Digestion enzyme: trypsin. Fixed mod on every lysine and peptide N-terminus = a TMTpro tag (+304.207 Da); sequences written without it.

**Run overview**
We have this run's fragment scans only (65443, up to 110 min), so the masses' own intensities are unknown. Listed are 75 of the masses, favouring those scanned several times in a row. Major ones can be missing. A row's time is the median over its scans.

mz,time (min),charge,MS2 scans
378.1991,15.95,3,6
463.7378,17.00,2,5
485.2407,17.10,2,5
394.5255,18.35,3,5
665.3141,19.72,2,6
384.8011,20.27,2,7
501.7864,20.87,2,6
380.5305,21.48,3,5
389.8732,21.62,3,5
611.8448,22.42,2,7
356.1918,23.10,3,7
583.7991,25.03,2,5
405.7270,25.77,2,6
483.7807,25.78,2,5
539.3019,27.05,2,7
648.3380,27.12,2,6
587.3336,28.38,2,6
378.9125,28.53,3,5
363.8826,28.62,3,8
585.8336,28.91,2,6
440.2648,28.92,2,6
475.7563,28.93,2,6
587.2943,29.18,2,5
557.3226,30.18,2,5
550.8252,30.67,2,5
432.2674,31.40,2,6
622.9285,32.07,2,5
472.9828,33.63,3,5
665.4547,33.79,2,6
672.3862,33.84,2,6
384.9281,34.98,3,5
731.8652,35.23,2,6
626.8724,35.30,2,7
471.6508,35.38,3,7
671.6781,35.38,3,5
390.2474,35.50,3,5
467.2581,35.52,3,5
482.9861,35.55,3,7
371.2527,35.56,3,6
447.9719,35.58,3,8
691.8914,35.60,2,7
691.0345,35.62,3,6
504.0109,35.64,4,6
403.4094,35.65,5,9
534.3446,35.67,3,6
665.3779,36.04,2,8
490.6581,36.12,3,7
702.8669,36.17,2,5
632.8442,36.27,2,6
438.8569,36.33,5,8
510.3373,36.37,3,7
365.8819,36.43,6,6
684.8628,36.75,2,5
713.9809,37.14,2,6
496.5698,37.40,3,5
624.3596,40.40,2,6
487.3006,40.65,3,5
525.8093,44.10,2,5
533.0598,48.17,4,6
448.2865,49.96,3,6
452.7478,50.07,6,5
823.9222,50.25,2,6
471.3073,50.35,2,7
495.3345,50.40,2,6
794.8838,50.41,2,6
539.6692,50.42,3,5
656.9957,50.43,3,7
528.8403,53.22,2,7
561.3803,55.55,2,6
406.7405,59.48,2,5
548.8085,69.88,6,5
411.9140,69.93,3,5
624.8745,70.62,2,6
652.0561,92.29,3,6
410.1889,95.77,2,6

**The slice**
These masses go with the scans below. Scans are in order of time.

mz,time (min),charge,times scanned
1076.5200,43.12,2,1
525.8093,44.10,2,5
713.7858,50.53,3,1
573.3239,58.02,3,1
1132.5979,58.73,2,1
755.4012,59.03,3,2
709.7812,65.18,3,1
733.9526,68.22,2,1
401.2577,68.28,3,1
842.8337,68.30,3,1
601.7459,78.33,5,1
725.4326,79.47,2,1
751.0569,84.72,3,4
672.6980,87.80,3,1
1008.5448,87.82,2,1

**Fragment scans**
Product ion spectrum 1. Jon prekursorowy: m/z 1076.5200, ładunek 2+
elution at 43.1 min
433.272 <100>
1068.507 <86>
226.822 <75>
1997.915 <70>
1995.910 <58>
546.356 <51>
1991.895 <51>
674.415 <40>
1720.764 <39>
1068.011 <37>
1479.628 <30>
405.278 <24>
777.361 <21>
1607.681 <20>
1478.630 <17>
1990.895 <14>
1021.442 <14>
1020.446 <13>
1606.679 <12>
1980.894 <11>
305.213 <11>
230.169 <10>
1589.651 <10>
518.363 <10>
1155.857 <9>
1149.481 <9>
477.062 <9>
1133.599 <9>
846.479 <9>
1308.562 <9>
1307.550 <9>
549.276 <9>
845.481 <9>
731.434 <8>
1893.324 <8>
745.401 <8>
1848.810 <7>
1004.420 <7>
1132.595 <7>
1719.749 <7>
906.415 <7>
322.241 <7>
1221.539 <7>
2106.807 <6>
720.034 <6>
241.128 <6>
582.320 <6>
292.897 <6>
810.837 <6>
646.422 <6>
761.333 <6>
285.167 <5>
Proposed sequence: QIQGNSAENENNSWTR [0.99]
Peaks accounted for: 305.213 tag ion, 405.278 a1, 433.272 b1, 518.363 a2, 546.356 b2, 549.276 y4, 646.422 a3, 674.415 b3, 731.434 b4, 777.361 y6, 845.481 b5, 846.479 b5 13C, 906.415 y7, 1020.446 y8, 1021.442 y8 13C, 1068.011 precursor-NH3++, 1068.507 precursor-NH3++ 13C, 1132.595 b8, 1133.599 b8 13C, 1149.481 y9, 1307.550 y11, 1308.562 y11 13C, 1478.630 y13, 1479.628 y13 13C, 1589.651 y14-NH3, 1606.679 y14, 1607.681 y14 13C, 1719.749 y15

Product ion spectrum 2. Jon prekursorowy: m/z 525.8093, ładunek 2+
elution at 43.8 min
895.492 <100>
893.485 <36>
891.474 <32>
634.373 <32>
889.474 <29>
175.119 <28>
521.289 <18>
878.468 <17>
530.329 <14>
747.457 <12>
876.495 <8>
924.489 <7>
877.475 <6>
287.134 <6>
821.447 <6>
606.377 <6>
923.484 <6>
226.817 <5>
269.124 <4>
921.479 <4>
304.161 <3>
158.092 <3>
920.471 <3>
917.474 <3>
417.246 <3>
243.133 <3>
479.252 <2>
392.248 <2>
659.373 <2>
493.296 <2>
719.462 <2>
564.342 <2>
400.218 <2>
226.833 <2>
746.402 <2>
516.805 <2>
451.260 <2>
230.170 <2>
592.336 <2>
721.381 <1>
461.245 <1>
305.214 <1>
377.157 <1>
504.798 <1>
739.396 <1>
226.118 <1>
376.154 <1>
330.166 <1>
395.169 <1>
Proposed sequence: unknown

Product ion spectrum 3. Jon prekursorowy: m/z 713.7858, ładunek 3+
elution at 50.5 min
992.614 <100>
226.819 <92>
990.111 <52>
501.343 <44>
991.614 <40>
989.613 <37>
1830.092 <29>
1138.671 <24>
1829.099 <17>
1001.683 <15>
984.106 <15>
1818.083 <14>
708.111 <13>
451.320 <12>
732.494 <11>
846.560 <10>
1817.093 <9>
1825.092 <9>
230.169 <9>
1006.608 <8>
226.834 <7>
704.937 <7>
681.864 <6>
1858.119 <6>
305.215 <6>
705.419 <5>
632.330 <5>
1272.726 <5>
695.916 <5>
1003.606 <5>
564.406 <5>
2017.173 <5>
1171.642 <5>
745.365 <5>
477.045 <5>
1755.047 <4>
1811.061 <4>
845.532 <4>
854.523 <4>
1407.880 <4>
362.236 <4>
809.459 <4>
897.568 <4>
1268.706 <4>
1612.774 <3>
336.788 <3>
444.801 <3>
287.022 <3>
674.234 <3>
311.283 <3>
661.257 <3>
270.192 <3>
Proposed sequence: TAGGKDLRPALK [0.90]
Peaks accounted for: 305.215 tag ion, 444.801 y5++, 451.320 y1, 501.343 y6++, 564.406 y2, 695.916 b8-NH3++, 708.111 precursor-NH3+++, 732.494 y4, 1001.683 y6, 1138.671 b6

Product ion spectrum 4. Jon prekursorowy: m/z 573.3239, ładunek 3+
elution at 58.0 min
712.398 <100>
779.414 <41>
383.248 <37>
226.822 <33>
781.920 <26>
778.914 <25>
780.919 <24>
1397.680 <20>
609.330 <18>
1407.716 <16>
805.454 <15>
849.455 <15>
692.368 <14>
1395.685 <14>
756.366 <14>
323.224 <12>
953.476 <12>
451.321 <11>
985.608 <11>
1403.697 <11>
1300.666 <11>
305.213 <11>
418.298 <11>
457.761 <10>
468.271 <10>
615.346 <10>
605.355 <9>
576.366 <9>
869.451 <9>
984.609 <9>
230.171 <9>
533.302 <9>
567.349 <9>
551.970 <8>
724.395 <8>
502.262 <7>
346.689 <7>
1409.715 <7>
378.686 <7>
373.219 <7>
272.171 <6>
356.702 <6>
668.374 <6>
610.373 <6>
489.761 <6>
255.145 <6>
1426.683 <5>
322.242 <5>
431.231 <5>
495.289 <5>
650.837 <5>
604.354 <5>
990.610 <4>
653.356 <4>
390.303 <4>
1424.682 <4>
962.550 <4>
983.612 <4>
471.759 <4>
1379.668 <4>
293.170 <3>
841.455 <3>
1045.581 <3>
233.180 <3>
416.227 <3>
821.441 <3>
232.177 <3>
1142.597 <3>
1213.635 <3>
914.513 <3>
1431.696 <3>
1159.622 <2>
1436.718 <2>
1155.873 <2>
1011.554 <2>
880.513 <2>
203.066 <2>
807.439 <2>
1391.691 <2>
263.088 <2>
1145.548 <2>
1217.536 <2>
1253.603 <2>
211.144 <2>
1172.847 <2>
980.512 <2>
Proposed sequence: ISAMMDTGKR [0.90]
Peaks accounted for: 305.213 tag ion, 383.248 y4++, 390.303 a1, 418.298 b1, 576.366 b3, 650.837 y9++, 880.513 y5, 953.476 b6, 1011.554 y6, 1142.597 y7, 1213.635 y8, 1300.666 y9

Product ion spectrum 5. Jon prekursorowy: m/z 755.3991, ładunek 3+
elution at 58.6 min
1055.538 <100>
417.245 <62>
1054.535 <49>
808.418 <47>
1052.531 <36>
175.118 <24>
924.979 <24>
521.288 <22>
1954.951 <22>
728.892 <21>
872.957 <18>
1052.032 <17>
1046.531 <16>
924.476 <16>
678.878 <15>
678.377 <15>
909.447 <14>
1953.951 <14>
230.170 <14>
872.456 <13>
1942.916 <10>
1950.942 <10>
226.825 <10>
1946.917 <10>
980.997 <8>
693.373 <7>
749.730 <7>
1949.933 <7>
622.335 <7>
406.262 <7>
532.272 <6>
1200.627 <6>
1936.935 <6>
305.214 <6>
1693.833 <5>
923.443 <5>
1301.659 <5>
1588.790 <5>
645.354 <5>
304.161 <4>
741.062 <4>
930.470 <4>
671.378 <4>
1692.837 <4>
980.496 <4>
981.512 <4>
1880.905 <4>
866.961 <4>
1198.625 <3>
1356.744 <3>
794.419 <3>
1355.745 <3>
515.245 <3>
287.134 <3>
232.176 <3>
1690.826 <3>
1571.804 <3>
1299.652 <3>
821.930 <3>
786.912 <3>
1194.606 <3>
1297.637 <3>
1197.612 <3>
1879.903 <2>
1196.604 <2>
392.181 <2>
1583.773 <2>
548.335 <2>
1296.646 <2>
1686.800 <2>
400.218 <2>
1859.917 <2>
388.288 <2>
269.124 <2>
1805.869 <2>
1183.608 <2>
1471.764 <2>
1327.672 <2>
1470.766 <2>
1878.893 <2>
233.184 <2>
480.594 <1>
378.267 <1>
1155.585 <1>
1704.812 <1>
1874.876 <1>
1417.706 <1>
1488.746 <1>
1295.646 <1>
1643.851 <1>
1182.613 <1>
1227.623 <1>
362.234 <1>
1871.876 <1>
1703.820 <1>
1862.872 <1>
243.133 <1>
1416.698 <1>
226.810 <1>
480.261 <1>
Proposed sequence: TDTATDKDYLDIER [0.99]
Peaks accounted for: 175.118 y1, 287.134 y2-NH3, 304.161 y2, 305.214 tag ion, 378.267 a1, 392.181 int. DYL, 400.218 y3-NH3, 406.262 b1, 417.245 y3, 515.245 y4-NH3, 521.288 b2, 532.272 y4, 622.335 b3, 645.354 y5, 671.378 b7++, 678.377 y8++, 678.878 y8++ 13C, 693.373 b4, 728.892 b8++, 749.730 precursor-NH3+++, 794.419 b5, 808.418 y6, 821.930 y11++, 866.961 b10++, 872.456 y12++, 872.957 y12++ 13C, 909.447 b6, 923.443 y7, 924.476 b11++, 924.979 b11++ 13C, 1355.745 y8, 1356.744 y8 13C, 1470.766 y9, 1471.764 y9 13C

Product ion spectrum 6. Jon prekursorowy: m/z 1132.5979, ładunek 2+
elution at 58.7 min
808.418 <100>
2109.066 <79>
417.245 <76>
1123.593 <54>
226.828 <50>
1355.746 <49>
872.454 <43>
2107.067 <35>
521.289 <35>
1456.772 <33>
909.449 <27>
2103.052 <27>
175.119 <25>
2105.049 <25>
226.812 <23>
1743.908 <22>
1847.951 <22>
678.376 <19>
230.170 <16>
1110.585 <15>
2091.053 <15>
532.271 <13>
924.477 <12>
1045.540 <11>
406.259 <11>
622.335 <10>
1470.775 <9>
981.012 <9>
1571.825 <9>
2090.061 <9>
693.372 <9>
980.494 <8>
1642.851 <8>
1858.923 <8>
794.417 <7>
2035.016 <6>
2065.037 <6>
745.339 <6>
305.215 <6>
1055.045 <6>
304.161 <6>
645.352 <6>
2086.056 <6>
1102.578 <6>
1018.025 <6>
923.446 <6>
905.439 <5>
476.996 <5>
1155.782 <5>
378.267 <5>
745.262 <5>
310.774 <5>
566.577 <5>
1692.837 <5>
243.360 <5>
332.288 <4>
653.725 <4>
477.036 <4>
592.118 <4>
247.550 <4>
The same neutral mass as scan 5, in a different charge state and at about the same time. The peaks in common include scan 5's y4, y5, y6, y7, y8, y8++, y9 and y12++.
Proposed sequence: TDTATDKDYLDIER [0.99]
Peaks accounted for: 175.119 y1, 304.161 y2, 305.215 tag ion, 378.267 a1, 406.259 b1, 417.245 y3, 521.289 b2, 532.271 y4, 622.335 b3, 645.352 y5, 678.376 y8++, 693.372 b4, 794.417 b5, 808.418 y6, 872.454 y12++, 905.439 y7-H2O, 909.449 b6, 923.446 y7, 924.477 b11++, 981.012 b12++, 1045.540 b13++, 1123.593 precursor-H2O++, 1355.746 y8, 1456.772 b8, 1470.775 y9, 1571.825 y10, 1642.851 y11, 1743.908 y12, 1847.951 b11, 1858.923 y13, 2090.061 b13, 2091.053 b13 13C

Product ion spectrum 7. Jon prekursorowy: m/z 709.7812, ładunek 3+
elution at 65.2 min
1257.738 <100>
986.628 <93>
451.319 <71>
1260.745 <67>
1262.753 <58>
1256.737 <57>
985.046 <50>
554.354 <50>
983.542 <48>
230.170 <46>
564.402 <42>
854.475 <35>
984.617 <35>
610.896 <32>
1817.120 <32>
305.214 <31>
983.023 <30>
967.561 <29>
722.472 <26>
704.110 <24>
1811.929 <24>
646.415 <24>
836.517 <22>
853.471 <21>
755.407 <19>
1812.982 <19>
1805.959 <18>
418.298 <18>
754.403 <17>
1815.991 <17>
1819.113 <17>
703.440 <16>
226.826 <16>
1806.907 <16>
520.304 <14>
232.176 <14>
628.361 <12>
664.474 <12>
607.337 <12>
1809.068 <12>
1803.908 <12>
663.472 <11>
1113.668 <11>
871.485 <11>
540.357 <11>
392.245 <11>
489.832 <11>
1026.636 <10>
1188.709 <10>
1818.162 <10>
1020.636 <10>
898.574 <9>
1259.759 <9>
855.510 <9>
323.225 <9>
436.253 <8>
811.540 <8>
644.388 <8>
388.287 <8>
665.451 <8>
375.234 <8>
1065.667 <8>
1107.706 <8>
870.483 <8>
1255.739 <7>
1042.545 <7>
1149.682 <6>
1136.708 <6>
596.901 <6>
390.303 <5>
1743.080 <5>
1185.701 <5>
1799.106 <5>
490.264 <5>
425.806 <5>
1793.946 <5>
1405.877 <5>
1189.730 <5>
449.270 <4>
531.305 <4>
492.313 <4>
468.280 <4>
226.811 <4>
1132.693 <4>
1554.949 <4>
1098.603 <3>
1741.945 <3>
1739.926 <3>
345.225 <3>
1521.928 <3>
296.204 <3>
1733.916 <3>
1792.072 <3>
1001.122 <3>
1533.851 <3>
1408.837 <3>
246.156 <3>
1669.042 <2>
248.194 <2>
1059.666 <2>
Proposed sequence: LKQELANGTLK [0.99]
Peaks accounted for: 305.214 tag ion, 390.303 a1, 418.298 b1, 425.806 b2++, 451.319 y1, 489.832 b3++, 554.354 b4++, 564.402 y2, 610.896 b5++, 646.415 b6++, 665.451 y3, 703.440 b7++, 704.110 precursor-NH3+++, 722.472 y4, 836.517 y5, 1020.636 y7, 1107.706 b4, 1149.682 y8, 1405.877 b7
Likely also present: SGASFVLK [z=2] - 449.270 b2, 520.304 b3, 607.337 b4, 663.472 y3, 754.403 b5, 853.471 b6

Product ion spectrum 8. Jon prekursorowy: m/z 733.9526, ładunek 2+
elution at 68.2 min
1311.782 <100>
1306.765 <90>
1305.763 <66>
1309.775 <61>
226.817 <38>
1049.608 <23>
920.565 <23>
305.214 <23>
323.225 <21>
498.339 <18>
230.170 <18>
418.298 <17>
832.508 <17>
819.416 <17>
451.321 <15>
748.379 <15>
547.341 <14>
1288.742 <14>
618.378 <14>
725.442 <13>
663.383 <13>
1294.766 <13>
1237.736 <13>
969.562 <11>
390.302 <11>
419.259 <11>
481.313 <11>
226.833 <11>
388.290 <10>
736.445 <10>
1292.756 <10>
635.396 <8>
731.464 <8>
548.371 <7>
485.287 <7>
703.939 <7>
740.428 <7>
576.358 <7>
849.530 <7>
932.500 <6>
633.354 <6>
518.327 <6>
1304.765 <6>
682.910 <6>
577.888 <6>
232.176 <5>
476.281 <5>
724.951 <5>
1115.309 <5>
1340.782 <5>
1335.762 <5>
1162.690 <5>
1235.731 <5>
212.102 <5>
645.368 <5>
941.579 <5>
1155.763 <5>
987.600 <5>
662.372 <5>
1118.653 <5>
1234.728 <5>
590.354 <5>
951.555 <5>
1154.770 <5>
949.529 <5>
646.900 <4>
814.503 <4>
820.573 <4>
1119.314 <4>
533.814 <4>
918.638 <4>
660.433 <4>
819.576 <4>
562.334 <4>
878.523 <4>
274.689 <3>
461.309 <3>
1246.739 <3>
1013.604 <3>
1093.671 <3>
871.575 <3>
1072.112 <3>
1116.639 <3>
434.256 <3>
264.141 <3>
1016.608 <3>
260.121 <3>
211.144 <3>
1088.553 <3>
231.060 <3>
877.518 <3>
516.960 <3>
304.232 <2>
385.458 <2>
Proposed sequence: LEAITHPLIR [0.99]
Peaks accounted for: 305.214 tag ion, 390.302 a1, 418.298 b1, 476.281 b6-H2O++, 481.313 y4-NH3, 485.287 b6++, 498.339 y4, 533.814 b7++, 547.341 b2, 590.354 b8++, 618.378 b3, 635.396 y5, 646.900 b9++, 724.951 precursor-H2O++, 725.442 precursor-NH3++, 731.464 b4, 736.445 y6, 814.503 b5-H2O, 832.508 b5, 849.530 y7, 920.565 y8, 951.555 b6-H2O, 969.562 b6, 1049.608 y9

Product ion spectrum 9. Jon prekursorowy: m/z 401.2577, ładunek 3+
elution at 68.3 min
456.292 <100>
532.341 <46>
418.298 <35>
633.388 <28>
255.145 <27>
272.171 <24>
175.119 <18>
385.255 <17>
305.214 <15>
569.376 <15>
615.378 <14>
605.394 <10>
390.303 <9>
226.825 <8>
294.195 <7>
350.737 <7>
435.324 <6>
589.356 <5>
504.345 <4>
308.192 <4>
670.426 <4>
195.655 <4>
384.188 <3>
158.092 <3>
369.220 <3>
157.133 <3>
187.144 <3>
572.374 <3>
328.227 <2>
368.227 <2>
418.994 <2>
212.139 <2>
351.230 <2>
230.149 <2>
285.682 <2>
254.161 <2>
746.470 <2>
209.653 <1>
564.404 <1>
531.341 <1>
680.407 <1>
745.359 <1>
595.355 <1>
Proposed sequence: LNTLALPR [0.99]
Peaks accounted for: 158.092 y1-NH3, 175.119 y1, 254.161 y2-H2O, 255.145 y2-NH3, 272.171 y2, 305.214 tag ion, 368.227 y3-NH3, 385.255 y3, 390.303 a1, 418.298 b1, 456.292 y4, 504.345 a2, 532.341 b2, 569.376 y5, 605.394 a3, 615.378 b3-H2O, 633.388 b3, 670.426 y6, 746.470 b4

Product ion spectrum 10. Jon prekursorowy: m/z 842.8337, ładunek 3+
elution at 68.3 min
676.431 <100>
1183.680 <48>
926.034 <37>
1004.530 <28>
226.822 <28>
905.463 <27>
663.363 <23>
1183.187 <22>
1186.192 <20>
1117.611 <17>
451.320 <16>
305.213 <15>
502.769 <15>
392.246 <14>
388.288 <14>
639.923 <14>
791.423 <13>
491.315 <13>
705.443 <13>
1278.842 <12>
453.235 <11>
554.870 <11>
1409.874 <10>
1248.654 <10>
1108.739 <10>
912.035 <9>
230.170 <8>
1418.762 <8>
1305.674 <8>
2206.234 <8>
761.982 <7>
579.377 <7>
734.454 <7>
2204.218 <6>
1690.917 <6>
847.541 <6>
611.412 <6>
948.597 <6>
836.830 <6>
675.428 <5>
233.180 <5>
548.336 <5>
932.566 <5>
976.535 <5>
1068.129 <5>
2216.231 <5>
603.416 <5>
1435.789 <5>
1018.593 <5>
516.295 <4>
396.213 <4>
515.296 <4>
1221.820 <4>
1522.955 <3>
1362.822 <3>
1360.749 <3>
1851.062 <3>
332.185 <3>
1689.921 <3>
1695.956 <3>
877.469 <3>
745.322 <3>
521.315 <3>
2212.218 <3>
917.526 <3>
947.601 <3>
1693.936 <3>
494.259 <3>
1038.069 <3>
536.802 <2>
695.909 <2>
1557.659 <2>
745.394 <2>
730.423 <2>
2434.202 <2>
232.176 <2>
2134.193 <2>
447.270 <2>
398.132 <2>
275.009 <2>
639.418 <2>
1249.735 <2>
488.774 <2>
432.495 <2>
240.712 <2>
Proposed sequence: SVGDQNVIMGLKPQK [0.60] / SVGDQNVIMGIKPQK [0.35]
Mass alone cannot separate the I and L versions.
Peaks accounted for (top candidate): 305.213 tag ion, 392.246 b1, 451.320 y1, 491.315 b2, 548.336 b3, 554.870 y4++, 579.377 y2, 603.416 int. GLK, 611.412 y5++, 639.923 y6++, 663.363 b4, 676.431 y3, 705.443 y7++, 734.454 int. MGLK, 761.982 y8++, 791.423 b5, 836.830 precursor-H2O+++, 877.469 a6, 905.463 b6, 917.526 b12-NH3++, 926.034 b12++, 932.566 y11++, 976.535 a7, 1004.530 b7, 1018.593 y13++, 1068.129 y14++, 1108.739 y4, 1117.611 b8, 1221.820 y5, 1248.654 b9, 1278.842 y6, 1305.674 b10, 1409.874 y7, 1418.762 b11, 1522.955 y8, 1851.062 b12

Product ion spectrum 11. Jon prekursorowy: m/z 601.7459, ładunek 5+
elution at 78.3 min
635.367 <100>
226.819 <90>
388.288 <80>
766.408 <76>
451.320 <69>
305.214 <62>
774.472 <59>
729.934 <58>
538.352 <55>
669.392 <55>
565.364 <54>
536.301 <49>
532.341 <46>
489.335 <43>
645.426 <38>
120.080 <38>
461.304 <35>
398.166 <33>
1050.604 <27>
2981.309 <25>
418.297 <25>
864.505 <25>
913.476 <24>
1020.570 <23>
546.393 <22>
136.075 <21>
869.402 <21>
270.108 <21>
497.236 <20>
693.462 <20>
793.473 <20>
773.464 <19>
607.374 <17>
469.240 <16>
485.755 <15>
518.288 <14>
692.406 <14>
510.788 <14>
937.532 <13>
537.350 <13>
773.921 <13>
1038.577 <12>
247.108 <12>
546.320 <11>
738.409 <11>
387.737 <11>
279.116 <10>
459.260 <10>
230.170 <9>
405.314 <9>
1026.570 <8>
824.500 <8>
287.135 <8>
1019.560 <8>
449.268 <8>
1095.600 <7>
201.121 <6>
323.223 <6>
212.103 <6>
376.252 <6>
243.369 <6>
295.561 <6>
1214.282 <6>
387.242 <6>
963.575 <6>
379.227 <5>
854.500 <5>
Proposed sequence: GSSVMFLKPGDQVSVADLNK [0.99]
Peaks accounted for: 120.080 Imm-F, 270.108 int. PGD, 305.214 tag ion, 398.166 int. PGDQ, 449.268 b2, 451.320 y1, 497.236 int. PGDQV, 518.288 b3-H2O, 536.301 b3, 565.364 y2, 607.374 a4, 635.367 b4, 693.462 int. FLK, 729.934 b8++, 738.409 a5, 766.408 b5, 773.921 y12++, 793.473 y4, 824.500 int. MFLK, 864.505 y5, 913.476 b6, 963.575 y6, 1026.570 b7, 1050.604 y7
Likely also present: LNLEYTVMSK [z=3] - 532.341 b2, 538.352 y2, 645.426 b3, 669.392 y3, 937.532 b5, 1038.577 b6

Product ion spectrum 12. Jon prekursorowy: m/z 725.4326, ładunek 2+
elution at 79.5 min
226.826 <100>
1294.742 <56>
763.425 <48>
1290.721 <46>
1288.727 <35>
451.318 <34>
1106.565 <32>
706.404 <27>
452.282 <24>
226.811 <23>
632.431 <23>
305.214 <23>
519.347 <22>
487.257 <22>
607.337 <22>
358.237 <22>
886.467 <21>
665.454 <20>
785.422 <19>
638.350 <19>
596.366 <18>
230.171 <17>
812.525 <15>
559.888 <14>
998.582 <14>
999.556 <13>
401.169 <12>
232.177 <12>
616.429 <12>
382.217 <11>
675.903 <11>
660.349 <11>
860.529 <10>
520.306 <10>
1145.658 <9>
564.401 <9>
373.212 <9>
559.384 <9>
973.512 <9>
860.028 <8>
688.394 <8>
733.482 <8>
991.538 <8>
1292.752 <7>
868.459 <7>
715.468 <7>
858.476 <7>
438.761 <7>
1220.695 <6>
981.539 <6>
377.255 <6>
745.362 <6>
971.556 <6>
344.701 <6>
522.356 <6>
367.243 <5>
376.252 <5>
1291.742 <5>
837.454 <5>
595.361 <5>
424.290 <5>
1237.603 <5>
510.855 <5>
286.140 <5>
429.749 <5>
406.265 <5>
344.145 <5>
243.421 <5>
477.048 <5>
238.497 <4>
Proposed sequence: FGEFTLK [0.98]
Peaks accounted for: 305.214 tag ion, 424.290 a1, 451.318 y1, 452.282 b1, 564.401 y2, 638.350 b3, 665.454 y3, 785.422 b4, 812.525 y4, 858.476 a5, 868.459 b5-H2O, 886.467 b5, 971.556 a6, 981.539 b6-H2O, 998.582 y6, 999.556 b6

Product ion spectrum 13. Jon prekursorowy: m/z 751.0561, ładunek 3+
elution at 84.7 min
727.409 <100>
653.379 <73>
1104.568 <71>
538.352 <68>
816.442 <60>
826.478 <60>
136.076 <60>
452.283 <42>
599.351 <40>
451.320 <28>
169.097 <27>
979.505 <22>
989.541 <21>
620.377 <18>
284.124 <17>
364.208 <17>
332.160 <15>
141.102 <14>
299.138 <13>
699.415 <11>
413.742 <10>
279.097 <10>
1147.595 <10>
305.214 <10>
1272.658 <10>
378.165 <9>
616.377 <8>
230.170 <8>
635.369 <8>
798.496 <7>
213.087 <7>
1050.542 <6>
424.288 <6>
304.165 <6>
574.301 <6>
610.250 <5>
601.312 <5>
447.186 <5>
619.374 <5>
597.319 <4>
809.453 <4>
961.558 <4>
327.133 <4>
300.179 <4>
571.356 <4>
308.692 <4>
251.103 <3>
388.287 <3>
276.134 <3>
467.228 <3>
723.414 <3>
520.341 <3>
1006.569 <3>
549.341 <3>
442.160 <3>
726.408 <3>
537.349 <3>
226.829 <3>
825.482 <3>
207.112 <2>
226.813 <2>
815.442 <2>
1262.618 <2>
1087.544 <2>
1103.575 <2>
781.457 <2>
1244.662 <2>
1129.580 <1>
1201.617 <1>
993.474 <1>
Proposed sequence: FFQVYDPAYYDSK [0.99]
Peaks accounted for: 136.076 Imm-Y, 141.102 int. PA-CO, 169.097 int. PA, 213.087 int. DP, 251.103 int. YD-CO, 276.134 int. FQ, 279.097 int. YD, 284.124 int. DPA, 299.138 int. YY-CO, 305.214 tag ion, 327.133 int. YY, 332.160 int. PAY, 378.165 int. VYD, 424.288 a1, 442.160 int. YYD, 447.186 int. YDPA, 451.320 y1, 452.283 b1, 520.341 y2-H2O, 538.352 y2, 571.356 a2, 574.301 y7++, 599.351 b2, 610.250 int. PAYYD, 635.369 y3-H2O, 653.379 y3, 699.415 a3, 727.409 b3, 809.453 b4-NH3, 816.442 y4, 826.478 b4, 979.505 y5, 989.541 b5, 1050.542 y6, 1087.544 b6-NH3, 1104.568 b6, 1129.580 y7-H2O, 1147.595 y7, 1201.617 b7, 1244.662 a8, 1262.618 y8, 1272.658 b8

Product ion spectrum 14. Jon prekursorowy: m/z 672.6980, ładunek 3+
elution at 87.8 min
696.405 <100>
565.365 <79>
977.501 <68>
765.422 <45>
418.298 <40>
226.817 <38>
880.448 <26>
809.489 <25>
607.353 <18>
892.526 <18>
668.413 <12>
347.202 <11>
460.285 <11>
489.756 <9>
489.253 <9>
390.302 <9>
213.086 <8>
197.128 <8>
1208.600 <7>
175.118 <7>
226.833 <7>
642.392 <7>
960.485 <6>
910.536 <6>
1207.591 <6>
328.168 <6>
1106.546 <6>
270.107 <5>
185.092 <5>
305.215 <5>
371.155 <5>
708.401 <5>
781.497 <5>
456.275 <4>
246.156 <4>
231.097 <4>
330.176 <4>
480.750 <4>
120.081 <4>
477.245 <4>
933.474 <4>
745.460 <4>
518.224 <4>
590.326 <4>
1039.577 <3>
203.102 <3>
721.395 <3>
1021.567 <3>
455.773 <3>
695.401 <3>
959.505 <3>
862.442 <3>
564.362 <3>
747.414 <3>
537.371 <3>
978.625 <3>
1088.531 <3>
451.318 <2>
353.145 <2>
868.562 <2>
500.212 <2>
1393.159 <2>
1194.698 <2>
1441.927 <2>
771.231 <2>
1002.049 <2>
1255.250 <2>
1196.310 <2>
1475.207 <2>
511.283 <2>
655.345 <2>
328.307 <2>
Proposed sequence: IFMITEPDGTFITAR [0.99]
Peaks accounted for: 120.081 Imm-F, 175.118 y1, 185.092 int. PD-CO, 203.102 int. TE-CO, 213.086 int. PD, 231.097 int. TE, 246.156 y2, 270.107 int. PDG, 305.215 tag ion, 330.176 y3-NH3, 347.202 y3, 371.155 int. PDGT, 390.302 a1, 418.298 b1, 460.285 y4, 489.253 y9++, 489.756 y9++ 13C, 518.224 int. PDGTF, 537.371 a2, 565.365 b2, 590.326 y5-NH3, 607.353 y5, 668.413 a3, 696.405 b3, 708.401 y6, 747.414 y7-H2O, 765.422 y7, 781.497 a4, 809.489 b4, 862.442 y8-H2O, 880.448 y8, 892.526 b5-H2O, 910.536 b5, 977.501 y9, 1021.567 b6-H2O, 1039.577 b6, 1088.531 y10-H2O, 1106.546 y10, 1207.591 y11, 1208.600 y11 13C

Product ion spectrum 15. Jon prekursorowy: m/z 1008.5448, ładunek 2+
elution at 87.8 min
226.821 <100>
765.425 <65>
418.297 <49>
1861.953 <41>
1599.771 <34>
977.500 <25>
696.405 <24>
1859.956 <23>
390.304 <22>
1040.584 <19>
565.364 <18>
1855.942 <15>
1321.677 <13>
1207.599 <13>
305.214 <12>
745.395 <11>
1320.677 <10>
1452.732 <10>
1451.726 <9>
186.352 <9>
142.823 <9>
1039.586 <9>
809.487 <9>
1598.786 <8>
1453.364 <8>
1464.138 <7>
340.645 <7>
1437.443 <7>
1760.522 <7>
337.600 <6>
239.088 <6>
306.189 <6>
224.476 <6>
The same neutral mass as scan 14, in a different charge state and at about the same time. Shared peaks include that scan's b1, b2, b3, b4, b6, y7, y9 and y11.
Proposed sequence: IFMITEPDGTFITAR [0.90]
Peaks accounted for: 305.214 tag ion, 390.304 a1, 418.297 b1, 565.364 b2, 696.405 b3, 765.425 y7, 809.487 b4, 977.500 y9, 1039.586 b6, 1207.599 y11, 1320.677 y12, 1321.677 y12 13C, 1451.726 y13, 1452.732 y13 13C, 1598.786 y14

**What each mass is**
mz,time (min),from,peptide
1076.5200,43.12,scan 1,QIQGNSAENENNSWTR
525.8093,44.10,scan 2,no label
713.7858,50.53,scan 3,TAGGKDLRPALK
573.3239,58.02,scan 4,ISAMMDTGKR
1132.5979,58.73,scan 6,TDTATDKDYLDIER
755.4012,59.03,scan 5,TDTATDKDYLDIER
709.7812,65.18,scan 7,LKQELANGTLK
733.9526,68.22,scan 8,LEAITHPLIR
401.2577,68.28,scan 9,LNTLALPR
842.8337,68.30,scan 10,SVGDQNVIMGLKPQK (I or L uncertain)
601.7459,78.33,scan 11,GSSVMFLKPGDQVSVADLNK
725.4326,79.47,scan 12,FGEFTLK
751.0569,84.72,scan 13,FFQVYDPAYYDSK
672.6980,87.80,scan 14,IFMITEPDGTFITAR
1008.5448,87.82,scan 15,IFMITEPDGTFITAR